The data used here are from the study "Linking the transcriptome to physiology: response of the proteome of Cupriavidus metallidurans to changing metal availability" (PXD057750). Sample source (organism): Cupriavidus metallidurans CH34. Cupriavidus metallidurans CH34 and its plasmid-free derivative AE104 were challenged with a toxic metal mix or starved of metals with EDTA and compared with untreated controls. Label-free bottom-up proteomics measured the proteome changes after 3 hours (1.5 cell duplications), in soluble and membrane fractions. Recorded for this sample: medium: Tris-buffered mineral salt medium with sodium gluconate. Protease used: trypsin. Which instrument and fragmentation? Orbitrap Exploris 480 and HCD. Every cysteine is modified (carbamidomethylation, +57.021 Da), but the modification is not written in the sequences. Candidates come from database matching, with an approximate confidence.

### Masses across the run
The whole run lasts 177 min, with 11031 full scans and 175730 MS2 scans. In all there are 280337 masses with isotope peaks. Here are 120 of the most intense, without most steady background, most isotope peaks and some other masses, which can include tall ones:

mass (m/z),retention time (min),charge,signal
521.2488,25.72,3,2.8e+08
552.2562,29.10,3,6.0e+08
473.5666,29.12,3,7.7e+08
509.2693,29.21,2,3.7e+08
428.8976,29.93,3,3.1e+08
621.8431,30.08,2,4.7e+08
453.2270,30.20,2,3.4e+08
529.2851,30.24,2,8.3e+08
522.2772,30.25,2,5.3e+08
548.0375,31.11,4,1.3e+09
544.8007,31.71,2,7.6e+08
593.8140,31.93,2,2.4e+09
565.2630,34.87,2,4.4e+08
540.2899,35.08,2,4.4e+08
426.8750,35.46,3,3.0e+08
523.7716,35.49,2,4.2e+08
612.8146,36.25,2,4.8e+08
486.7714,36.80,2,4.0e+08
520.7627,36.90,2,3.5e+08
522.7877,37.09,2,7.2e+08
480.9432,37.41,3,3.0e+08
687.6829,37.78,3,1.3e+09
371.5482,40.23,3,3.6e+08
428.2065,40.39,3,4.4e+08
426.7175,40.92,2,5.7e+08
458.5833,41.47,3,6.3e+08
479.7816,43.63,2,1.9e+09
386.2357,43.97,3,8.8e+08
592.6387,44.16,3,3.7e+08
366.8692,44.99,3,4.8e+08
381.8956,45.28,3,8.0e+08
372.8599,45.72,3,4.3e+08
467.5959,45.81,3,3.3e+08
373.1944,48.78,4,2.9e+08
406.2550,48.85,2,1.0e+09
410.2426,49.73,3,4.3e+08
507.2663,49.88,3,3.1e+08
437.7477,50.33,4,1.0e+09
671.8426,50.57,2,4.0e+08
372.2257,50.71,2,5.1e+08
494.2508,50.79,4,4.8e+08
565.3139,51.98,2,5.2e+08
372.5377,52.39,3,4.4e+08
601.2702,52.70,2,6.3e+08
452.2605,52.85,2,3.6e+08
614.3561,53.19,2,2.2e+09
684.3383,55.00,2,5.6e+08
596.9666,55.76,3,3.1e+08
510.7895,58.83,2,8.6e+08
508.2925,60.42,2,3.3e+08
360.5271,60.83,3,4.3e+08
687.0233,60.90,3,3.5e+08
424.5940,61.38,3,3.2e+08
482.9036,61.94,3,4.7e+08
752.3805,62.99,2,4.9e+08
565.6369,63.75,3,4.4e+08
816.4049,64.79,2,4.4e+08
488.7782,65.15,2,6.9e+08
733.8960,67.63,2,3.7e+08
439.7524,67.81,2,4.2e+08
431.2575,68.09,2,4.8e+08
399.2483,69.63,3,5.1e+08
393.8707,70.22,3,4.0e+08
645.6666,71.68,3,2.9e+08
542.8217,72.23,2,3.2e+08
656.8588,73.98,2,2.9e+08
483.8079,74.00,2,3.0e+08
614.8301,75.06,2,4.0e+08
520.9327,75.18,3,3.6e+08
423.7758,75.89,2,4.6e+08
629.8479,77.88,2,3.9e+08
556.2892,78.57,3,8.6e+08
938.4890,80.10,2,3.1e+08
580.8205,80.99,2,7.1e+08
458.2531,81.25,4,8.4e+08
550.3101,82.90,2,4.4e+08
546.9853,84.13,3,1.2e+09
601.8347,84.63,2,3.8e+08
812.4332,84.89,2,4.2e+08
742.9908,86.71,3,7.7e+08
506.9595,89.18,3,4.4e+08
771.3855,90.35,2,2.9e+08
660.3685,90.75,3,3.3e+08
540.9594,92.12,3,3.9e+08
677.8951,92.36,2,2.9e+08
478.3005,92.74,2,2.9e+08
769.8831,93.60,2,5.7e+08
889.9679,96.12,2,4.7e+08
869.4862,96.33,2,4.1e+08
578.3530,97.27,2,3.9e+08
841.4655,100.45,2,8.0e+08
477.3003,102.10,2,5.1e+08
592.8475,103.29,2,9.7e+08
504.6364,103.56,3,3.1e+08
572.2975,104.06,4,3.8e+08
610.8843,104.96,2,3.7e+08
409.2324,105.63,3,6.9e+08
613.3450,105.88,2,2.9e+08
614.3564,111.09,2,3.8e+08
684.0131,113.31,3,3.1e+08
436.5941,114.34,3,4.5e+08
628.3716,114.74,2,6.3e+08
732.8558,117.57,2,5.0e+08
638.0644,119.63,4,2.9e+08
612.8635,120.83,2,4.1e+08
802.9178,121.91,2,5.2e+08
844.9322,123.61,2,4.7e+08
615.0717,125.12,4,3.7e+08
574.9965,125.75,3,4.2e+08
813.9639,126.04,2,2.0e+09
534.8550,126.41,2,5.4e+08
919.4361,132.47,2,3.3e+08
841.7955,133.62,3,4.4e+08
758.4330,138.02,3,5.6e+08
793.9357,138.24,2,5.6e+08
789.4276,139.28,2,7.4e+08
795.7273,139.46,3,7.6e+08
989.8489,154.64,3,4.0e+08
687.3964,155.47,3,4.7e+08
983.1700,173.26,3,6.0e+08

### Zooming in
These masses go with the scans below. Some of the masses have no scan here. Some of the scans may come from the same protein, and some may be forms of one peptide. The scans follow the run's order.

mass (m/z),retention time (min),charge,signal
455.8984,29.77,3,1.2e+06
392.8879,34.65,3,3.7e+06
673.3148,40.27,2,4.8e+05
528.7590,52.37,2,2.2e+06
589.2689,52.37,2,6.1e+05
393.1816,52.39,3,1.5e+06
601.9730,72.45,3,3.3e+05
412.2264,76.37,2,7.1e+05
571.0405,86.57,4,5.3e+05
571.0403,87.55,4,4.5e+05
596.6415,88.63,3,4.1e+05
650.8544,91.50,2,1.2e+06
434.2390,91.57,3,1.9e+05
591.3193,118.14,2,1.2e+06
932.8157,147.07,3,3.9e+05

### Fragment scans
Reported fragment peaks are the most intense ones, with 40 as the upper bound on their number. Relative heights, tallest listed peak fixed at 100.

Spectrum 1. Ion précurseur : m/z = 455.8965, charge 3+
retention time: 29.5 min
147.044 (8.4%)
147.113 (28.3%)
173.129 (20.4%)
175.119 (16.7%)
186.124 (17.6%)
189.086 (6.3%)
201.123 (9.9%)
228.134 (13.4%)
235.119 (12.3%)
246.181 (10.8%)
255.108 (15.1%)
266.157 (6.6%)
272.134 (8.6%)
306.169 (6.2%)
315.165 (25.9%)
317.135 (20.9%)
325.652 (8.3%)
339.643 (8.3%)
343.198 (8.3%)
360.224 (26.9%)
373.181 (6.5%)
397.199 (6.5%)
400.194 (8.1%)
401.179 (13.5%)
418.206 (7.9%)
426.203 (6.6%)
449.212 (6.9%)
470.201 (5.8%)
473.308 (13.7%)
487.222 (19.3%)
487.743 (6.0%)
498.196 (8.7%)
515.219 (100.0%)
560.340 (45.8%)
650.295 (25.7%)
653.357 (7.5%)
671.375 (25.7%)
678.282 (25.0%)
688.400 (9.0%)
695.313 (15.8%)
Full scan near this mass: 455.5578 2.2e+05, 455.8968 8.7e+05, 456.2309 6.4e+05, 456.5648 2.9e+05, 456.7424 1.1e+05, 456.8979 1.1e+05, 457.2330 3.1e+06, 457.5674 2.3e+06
Top hit: DRENYQSINVK (99%)
Source protein: FAD dependent oxidoreductase (Rmet_0869, Q1LQ21)
Assigned peaks:
* 147.113 = y1
* 246.181 = y2
* 360.224 = y3
* 473.308 = y4
* 560.340 = y5
* 688.400 = y6
* 272.134 = b2
* 401.179 = b3
* 515.219 = b4
* 678.282 = b5
* 339.643 = b5^2+
* 343.198 = y3-NH3
* 671.375 = y6-NH3
* 255.108 = b2-NH3
* 498.196 = b4-NH3
* 373.181 = a3
* 487.222 = a4
* 173.129 = int. SI-CO
* 201.123 = int. SI
* 228.134 = int. IN
* 315.165 = int. SIN
* 400.194 = int. REN

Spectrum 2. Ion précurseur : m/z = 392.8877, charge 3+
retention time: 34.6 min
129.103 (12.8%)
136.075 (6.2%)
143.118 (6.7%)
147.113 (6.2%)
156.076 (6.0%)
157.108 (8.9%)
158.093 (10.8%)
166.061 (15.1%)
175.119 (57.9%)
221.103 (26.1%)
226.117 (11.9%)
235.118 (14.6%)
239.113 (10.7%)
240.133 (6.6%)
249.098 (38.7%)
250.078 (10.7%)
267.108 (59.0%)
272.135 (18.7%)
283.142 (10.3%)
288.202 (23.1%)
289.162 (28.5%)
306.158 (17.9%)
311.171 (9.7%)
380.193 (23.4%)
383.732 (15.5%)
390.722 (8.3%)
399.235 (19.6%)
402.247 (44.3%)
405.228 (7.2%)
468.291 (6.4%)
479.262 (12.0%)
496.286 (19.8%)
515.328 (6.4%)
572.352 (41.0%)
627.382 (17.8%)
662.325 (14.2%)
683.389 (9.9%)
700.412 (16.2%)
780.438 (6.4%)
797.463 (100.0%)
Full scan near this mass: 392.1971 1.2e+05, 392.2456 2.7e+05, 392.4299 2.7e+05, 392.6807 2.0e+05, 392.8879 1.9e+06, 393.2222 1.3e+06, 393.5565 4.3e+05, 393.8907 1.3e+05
Top hit: IEHPQGLINR (99%)
Source protein: FAD dependent oxidoreductase (Rmet_0869, Q1LQ21)
Assigned peaks:
* 175.119 = y1
* 289.162 = y2
* 402.247 = y3
* 515.328 = y4
* 572.352 = y5
* 700.412 = y6
* 797.463 = y7
* 399.235 = y7^2+
* 380.193 = b3
* 662.325 = b6
* 157.108 = y1-H2O
* 158.093 = y1-NH3
* 272.135 = y2-NH3
* 683.389 = y6-NH3
* 780.438 = y7-NH3
* 390.722 = y7-NH3^2+
* 226.117 = int. PQ
* 235.118 = int. HP
* 239.113 = int. EH-CO
* 249.098 = int. EH-H2O
* 267.108 = int. EH
* 283.142 = int. PQG

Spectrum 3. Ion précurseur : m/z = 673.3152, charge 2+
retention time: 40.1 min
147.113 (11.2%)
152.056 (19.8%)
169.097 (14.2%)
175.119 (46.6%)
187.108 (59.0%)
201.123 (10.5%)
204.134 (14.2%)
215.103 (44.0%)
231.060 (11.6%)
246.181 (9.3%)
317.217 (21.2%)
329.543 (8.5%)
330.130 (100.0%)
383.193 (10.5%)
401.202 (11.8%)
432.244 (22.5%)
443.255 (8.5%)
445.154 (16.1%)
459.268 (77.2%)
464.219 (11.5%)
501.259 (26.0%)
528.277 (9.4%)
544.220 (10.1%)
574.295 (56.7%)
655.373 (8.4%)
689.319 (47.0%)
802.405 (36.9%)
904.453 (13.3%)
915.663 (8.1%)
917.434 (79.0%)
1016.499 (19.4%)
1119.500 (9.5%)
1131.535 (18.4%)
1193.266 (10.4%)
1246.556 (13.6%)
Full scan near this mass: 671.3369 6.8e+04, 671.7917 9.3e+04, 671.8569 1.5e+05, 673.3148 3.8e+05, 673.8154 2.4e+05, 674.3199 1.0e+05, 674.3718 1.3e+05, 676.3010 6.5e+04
Top hit: VDDVDIDN(deam)GQVR (99%)
Source protein: FAD dependent oxidoreductase (Rmet_0869, Q1LQ21)
Assigned peaks:
* 175.119 = y1
* 459.268 = y4
* 574.295 = y5
* 689.319 = y6
* 802.405 = y7
* 917.434 = y8
* 1016.499 = y9
* 1131.535 = y10
* 1246.556 = y11
* 215.103 = b2
* 330.130 = b3
* 544.220 = b5
* 187.108 = a2
* 231.060 = int. DD
* 445.154 = int. DDVD

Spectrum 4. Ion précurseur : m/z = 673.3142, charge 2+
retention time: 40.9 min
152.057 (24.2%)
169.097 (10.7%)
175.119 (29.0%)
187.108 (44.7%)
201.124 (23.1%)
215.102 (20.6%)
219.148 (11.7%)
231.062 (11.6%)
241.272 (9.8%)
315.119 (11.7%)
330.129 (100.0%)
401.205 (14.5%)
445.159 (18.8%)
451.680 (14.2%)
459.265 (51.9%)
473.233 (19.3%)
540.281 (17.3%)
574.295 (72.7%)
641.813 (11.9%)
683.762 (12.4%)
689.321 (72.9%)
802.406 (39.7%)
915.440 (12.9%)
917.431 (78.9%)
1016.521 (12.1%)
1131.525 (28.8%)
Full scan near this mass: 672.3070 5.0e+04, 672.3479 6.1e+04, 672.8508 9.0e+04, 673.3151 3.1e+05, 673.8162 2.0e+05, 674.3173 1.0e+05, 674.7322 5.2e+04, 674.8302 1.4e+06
The same precursor as scan 3. Recurring here: that scan's b3, y1, y4, y5, y6, y7, y8 and y10.
Top hit: VDDVDIDN(deam)GQVR (99%)
Source protein: FAD dependent oxidoreductase (Rmet_0869, Q1LQ21)
Assigned peaks:
* 175.119 = y1
* 459.265 = y4
* 574.295 = y5
* 689.321 = y6
* 802.406 = y7
* 917.431 = y8
* 1131.525 = y10
* 215.102 = b2
* 330.129 = b3
* 187.108 = a2
* 231.062 = int. DD
* 445.159 = int. DDVD

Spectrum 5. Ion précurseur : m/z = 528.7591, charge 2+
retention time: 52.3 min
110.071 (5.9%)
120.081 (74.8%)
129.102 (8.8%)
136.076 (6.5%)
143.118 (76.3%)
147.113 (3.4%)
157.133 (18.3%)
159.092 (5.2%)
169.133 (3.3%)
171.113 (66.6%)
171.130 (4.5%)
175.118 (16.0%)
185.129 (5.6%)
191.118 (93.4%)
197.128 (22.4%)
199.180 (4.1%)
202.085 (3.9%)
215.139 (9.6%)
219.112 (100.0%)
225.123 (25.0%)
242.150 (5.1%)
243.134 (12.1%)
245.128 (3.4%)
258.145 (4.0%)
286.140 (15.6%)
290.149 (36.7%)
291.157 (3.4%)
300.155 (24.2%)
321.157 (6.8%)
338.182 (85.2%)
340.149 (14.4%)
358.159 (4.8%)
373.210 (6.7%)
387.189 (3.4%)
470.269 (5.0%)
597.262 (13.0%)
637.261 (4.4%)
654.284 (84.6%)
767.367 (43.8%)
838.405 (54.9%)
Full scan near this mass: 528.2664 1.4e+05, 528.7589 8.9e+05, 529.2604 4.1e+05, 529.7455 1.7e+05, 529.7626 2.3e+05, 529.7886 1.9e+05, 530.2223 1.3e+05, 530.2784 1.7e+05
Top hit: AFALGGSDYR (99%)
Source protein: FAD dependent oxidoreductase (Rmet_0869, Q1LQ21)
Assigned peaks:
* 175.118 = y1
* 338.182 = y2
* 597.262 = y5
* 654.284 = y6
* 767.367 = y7
* 838.405 = y8
* 219.112 = b2
* 290.149 = b3
* 321.157 = y2-NH3
* 637.261 = y6-NH3
* 191.118 = a2
* 143.118 = int. LG-CO
* 157.133 = int. AL-CO
* 171.113 = int. LG
* 185.129 = int. AL
* 242.150 = int. ALG
* 120.081 = imm. F
* 136.076 = imm. Y

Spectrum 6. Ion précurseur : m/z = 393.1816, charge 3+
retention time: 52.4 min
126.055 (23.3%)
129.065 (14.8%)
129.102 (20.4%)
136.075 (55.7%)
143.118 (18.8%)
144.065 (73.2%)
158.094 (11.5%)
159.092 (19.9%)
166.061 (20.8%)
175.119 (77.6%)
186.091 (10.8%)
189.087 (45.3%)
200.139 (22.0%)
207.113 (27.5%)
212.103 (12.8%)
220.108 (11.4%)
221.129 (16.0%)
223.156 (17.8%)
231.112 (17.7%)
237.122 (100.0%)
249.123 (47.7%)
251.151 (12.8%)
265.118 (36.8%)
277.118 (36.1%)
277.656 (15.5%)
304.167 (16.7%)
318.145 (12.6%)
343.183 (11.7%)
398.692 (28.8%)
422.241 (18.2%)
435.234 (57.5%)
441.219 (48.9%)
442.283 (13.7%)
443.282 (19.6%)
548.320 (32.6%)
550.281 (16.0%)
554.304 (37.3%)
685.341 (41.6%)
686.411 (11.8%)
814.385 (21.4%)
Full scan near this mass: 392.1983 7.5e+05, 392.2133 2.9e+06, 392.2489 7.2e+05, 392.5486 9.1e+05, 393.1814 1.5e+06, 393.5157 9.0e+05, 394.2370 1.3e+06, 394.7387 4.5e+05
Top hit: DTFEMLHER (99%)
Source protein: FAD dependent oxidoreductase (Rmet_0869, Q1LQ21)
Assigned peaks:
* 175.119 = y1
* 441.219 = y3
* 554.304 = y4
* 277.656 = y4^2+
* 685.341 = y5
* 814.385 = y6
* 158.094 = y1-NH3
* 398.692 = y6-H2O^2+
* 189.087 = a2

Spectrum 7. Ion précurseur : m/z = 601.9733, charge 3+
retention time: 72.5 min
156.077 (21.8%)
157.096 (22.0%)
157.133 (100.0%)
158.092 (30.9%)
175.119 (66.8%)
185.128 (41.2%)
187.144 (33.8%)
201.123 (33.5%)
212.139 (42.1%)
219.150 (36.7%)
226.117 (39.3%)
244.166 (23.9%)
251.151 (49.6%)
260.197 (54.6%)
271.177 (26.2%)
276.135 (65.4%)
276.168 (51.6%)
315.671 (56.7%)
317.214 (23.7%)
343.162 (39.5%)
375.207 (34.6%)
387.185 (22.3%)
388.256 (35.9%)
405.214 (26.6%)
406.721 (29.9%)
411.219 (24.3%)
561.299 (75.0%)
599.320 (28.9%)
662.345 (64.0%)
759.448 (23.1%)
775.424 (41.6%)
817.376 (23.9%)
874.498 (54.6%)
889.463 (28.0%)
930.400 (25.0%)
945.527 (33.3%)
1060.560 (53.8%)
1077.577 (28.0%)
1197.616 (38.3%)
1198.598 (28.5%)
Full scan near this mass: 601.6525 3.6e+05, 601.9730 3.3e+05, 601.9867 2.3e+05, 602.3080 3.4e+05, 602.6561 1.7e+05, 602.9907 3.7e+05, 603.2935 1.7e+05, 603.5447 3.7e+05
Top hit: IAGFAM(ox)HDAVLTGVETR (99%)
Source protein: FAD dependent oxidoreductase (Rmet_0869, Q1LQ21)
Assigned peaks:
* 175.119 = y1
* 276.168 = y2
* 405.214 = y3
* 561.299 = y5
* 662.345 = y6
* 775.424 = y7
* 874.498 = y8
* 945.527 = y9
* 1060.560 = y10
* 1197.616 = y11
* 599.320 = y11^2+
* 185.128 = b2
* 930.400 = b9
* 158.092 = y1-NH3
* 157.133 = a2
* 157.096 = int. GV
* 276.135 = int. AGF
* 387.185 = int. TGVE

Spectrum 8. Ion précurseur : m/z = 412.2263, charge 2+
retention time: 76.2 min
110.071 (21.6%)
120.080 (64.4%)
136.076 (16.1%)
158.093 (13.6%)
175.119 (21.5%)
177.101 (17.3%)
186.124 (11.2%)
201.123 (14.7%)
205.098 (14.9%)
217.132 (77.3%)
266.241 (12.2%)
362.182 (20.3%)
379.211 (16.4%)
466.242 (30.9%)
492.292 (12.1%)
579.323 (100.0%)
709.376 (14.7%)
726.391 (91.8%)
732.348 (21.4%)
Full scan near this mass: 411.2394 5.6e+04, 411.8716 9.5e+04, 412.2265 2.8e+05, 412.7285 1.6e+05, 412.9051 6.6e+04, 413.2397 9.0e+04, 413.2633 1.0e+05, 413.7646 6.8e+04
Top hit: PFSLGFR (99%)
Source protein: FAD dependent oxidoreductase (Rmet_0869, Q1LQ21)
Assigned peaks:
* 175.119 = y1
* 379.211 = y3
* 492.292 = y4
* 579.323 = y5
* 726.391 = y6
* 158.093 = y1-NH3
* 362.182 = y3-NH3
* 217.132 = a2
* 177.101 = int. GF-CO
* 201.123 = int. SL
* 205.098 = int. GF
* 120.080 = imm. F

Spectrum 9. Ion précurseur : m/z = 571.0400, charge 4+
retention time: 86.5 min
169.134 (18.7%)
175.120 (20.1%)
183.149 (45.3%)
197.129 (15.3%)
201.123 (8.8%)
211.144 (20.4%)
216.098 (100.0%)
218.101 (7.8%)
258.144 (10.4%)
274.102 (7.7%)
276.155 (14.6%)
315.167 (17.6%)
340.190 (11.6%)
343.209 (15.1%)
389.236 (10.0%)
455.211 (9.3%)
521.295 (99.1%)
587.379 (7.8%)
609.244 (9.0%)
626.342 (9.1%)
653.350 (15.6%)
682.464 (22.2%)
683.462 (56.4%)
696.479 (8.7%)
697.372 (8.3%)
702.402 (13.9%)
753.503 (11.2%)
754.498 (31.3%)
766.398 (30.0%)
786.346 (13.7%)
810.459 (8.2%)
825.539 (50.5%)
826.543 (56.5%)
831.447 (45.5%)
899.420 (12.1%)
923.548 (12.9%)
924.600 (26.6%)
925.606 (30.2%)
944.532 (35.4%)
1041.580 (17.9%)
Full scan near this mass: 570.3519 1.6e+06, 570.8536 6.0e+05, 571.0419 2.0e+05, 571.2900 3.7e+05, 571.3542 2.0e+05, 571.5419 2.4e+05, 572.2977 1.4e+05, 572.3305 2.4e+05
Top hit: LSTGDYLPCDHVILAVGHSAR (90%)
Source protein: FAD dependent oxidoreductase (Rmet_0869, Q1LQ21)
Assigned peaks:
* 175.120 = y1
* 626.342 = y6
* 697.372 = y7
* 810.459 = y8
* 923.548 = y9
* 766.398 = y14^2+
* 201.123 = b2
* 340.190 = y7-H2O^2+

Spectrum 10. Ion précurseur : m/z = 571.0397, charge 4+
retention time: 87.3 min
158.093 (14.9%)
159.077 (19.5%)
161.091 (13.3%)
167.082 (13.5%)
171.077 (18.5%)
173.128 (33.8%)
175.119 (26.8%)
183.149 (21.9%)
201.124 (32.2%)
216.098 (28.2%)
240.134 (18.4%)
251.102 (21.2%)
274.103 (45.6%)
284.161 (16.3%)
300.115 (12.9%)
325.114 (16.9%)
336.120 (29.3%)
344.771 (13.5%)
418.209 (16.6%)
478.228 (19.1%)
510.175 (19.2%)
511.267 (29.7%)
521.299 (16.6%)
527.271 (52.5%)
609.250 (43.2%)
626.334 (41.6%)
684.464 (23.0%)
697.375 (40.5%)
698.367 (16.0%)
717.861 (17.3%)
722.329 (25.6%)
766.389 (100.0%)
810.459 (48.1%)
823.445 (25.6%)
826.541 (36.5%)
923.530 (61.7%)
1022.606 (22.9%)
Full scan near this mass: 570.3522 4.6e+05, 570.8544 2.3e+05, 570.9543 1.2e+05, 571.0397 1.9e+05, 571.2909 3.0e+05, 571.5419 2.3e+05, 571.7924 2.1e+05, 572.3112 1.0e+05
Same precursor as scan 9. Shared peaks include scan 9's b2, y1, y6, y7, y8, y9 and y14^2+.
Top hit: LSTGDYLPCDHVILAVGHSAR (99%)
Source protein: FAD dependent oxidoreductase (Rmet_0869, Q1LQ21)
Assigned peaks:
* 175.119 = y1
* 527.271 = y5
* 626.334 = y6
* 697.375 = y7
* 810.459 = y8
* 923.530 = y9
* 1022.606 = y10
* 717.861 = y13^2+
* 766.389 = y14^2+
* 511.267 = y14^3+
* 201.124 = b2
* 158.093 = y1-NH3
* 284.161 = b3-H2O
* 173.128 = a2
* 159.077 = int. TG
* 274.103 = int. TGD
* 336.120 = int. GDY
* 510.175 = int. PCDH
* 722.329 = int. PCDHVI

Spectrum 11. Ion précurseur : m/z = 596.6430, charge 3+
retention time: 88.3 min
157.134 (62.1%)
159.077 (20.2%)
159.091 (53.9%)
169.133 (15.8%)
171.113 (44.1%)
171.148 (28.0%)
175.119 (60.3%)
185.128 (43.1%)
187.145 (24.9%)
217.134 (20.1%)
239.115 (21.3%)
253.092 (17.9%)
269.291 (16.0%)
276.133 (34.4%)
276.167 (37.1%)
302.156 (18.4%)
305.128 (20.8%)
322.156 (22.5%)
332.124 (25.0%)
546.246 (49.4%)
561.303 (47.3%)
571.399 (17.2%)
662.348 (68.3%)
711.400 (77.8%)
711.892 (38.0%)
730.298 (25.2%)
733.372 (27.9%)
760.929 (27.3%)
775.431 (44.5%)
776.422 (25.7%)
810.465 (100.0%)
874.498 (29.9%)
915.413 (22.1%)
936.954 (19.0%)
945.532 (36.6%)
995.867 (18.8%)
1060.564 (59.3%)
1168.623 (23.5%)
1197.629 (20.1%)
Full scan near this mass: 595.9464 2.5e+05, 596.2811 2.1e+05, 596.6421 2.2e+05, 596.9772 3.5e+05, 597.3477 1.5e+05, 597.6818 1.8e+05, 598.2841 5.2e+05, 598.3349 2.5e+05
Against scan 7, the neutral mass is about 15.99 Da lighter. Recurring here: scan 7's y2, y5, y6, y7, y8, y9, y10 and y11.
Top hit: IAGFAMHDAVLTGVETR (99%)
Source protein: FAD dependent oxidoreductase (Rmet_0869, Q1LQ21)
Assigned peaks:
* 175.119 = y1
* 276.167 = y2
* 561.303 = y5
* 662.348 = y6
* 775.431 = y7
* 874.498 = y8
* 945.532 = y9
* 1060.564 = y10
* 1197.629 = y11
* 185.128 = b2
* 157.134 = a2
* 276.133 = int. AGF

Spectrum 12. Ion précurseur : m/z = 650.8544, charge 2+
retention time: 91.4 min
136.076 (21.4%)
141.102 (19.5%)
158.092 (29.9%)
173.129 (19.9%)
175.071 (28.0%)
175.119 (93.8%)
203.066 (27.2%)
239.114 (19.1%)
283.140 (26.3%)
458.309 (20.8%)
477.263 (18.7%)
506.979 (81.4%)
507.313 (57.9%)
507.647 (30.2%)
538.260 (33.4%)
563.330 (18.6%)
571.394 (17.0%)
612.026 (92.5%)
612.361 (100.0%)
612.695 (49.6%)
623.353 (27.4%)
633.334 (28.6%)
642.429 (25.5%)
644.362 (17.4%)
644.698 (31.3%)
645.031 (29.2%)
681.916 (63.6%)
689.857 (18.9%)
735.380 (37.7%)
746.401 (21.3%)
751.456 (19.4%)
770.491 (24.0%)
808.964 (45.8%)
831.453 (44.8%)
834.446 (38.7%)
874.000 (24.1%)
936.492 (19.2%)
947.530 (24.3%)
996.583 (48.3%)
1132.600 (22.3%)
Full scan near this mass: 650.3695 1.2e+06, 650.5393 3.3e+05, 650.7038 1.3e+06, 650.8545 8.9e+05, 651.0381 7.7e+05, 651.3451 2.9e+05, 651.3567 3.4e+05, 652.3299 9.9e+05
Top hit: APGQLVGDFIAGR (99%)
Source protein: FAD dependent oxidoreductase (Rmet_0869, Q1LQ21)
Assigned peaks:
* 175.119 = y1
* 563.330 = y5
* 735.380 = y7
* 834.446 = y8
* 947.530 = y9
* 1132.600 = y11
* 623.353 = b7
* 158.092 = y1-NH3
* 141.102 = a2
* 283.140 = int. PGQ

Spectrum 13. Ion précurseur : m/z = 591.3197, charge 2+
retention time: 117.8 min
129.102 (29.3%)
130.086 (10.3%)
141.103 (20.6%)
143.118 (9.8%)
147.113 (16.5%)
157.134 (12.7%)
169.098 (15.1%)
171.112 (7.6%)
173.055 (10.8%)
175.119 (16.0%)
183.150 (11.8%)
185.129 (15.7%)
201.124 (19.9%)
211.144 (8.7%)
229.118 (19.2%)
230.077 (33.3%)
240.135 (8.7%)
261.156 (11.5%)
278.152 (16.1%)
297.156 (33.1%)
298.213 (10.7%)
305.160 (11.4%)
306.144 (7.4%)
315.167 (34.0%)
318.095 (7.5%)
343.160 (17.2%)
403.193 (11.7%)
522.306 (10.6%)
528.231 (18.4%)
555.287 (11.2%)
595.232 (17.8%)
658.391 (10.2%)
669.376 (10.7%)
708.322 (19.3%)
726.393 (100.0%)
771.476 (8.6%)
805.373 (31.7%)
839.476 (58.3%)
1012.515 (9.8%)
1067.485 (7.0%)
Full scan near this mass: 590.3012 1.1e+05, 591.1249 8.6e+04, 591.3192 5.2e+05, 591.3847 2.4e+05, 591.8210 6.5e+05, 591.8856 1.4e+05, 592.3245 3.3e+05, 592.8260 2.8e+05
Top hit: GDGLIGFTVFR (99%)
Source protein: FAD dependent oxidoreductase (Rmet_0869, Q1LQ21)
Assigned peaks:
* 175.119 = y1
* 522.306 = y4
* 669.376 = y5
* 726.393 = y6
* 839.476 = y7
* 173.055 = b2
* 230.077 = b3
* 343.160 = b4
* 305.160 = y2-NH3
* 315.167 = a4
* 306.144 = int. GFT

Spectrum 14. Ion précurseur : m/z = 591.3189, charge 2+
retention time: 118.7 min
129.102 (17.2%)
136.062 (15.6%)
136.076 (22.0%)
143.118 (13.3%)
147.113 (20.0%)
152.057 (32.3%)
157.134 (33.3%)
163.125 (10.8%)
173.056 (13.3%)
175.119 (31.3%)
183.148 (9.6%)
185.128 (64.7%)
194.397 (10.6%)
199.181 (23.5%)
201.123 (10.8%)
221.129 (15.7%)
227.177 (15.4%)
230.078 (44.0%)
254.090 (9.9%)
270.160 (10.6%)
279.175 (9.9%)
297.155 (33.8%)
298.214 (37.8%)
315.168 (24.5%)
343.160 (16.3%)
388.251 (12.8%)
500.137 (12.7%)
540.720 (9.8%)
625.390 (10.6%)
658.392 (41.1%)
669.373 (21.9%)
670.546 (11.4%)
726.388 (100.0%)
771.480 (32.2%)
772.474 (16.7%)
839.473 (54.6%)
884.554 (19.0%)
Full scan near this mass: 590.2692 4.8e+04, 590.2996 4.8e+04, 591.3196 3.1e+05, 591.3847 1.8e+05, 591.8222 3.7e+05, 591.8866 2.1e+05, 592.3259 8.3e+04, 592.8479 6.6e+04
Same precursor as scan 13. Shared peaks include that scan's b2, b3, b4, y1, y5, y6 and y7.
Top hit: GDGLIGFTVFR (99%)
Source protein: FAD dependent oxidoreductase (Rmet_0869, Q1LQ21)
Assigned peaks:
* 175.119 = y1
* 669.373 = y5
* 726.388 = y6
* 839.473 = y7
* 173.056 = b2
* 230.078 = b3
* 343.160 = b4
* 315.168 = a4

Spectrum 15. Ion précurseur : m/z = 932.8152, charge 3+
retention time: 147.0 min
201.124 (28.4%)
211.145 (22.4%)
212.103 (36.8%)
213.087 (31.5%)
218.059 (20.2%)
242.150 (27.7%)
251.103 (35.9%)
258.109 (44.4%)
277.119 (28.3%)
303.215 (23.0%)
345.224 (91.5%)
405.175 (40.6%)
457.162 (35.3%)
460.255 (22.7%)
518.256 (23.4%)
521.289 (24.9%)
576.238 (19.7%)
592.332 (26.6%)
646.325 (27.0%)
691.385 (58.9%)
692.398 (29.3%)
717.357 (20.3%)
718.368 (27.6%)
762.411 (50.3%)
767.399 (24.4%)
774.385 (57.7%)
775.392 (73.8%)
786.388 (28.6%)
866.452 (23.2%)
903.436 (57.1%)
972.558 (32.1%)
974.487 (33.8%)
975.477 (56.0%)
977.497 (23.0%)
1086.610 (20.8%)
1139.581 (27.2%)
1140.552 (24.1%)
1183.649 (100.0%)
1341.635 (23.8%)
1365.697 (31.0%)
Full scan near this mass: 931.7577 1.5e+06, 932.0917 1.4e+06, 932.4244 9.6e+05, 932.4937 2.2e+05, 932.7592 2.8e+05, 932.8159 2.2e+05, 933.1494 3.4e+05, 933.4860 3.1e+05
Top hit: NANAGIVVGITPDEDFPGGPLAGIAFQR (60%) / anything else (40%)
Source protein: FAD dependent oxidoreductase (Rmet_0869, Q1LQ21), if the peptide is right
Assigned peaks:
* 521.289 = y4
* 691.385 = y6
* 762.411 = y7
* 972.558 = y9
* 1086.610 = y11
* 1183.649 = y12
* 592.332 = y12^2+
* 212.103 = int. PGG
* 242.150 = int. AGI
* 460.255 = int. IAFQ
Apparently also in the isolation window: FEQLLDLCGVDYSDYAEGAWDGLR [z=3] - b2 277.119, y3 345.224, b3 405.175, b4 518.256, y5 646.325, y7 774.385

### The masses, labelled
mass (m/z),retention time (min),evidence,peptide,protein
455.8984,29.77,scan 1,DRENYQSINVK,FAD dependent oxidoreductase (Q1LQ21)
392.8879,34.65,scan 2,IEHPQGLINR,FAD dependent oxidoreductase (Q1LQ21)
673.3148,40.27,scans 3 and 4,VDDVDIDN(deam)GQVR,FAD dependent oxidoreductase (Q1LQ21)
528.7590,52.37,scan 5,AFALGGSDYR,FAD dependent oxidoreductase (Q1LQ21)
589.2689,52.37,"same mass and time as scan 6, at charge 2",DTFEMLHER,FAD dependent oxidoreductase (Q1LQ21)
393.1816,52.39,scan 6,DTFEMLHER,FAD dependent oxidoreductase (Q1LQ21)
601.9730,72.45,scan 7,IAGFAM(ox)HDAVLTGVETR,FAD dependent oxidoreductase (Q1LQ21)
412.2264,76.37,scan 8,PFSLGFR,FAD dependent oxidoreductase (Q1LQ21)
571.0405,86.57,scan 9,LSTGDYLPCDHVILAVGHSAR,FAD dependent oxidoreductase (Q1LQ21)
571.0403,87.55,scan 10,LSTGDYLPCDHVILAVGHSAR,FAD dependent oxidoreductase (Q1LQ21)
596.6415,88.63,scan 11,IAGFAMHDAVLTGVETR,FAD dependent oxidoreductase (Q1LQ21)
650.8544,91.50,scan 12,APGQLVGDFIAGR,FAD dependent oxidoreductase (Q1LQ21)
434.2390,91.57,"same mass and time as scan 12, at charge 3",APGQLVGDFIAGR,FAD dependent oxidoreductase (Q1LQ21)
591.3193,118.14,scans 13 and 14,GDGLIGFTVFR,FAD dependent oxidoreductase (Q1LQ21)
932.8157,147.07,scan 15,NANAGIVVGITPDEDFPGGPLAGIAFQR (uncertain),"FAD dependent oxidoreductase (Q1LQ21), if the peptide is right"

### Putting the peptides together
- Scans 1, 2, 3, 4, 5, 6, 7, 8, 9, 10, 11, 12, 13 and 14: 10 peptides of FAD dependent oxidoreductase (Rmet_0869, Q1LQ21). These scans cover residues 33-43, 236-247, 251-280, 288-304, 401-423, 467-483 and 493-503 of its 539 residues. Scan 15 may belong here too.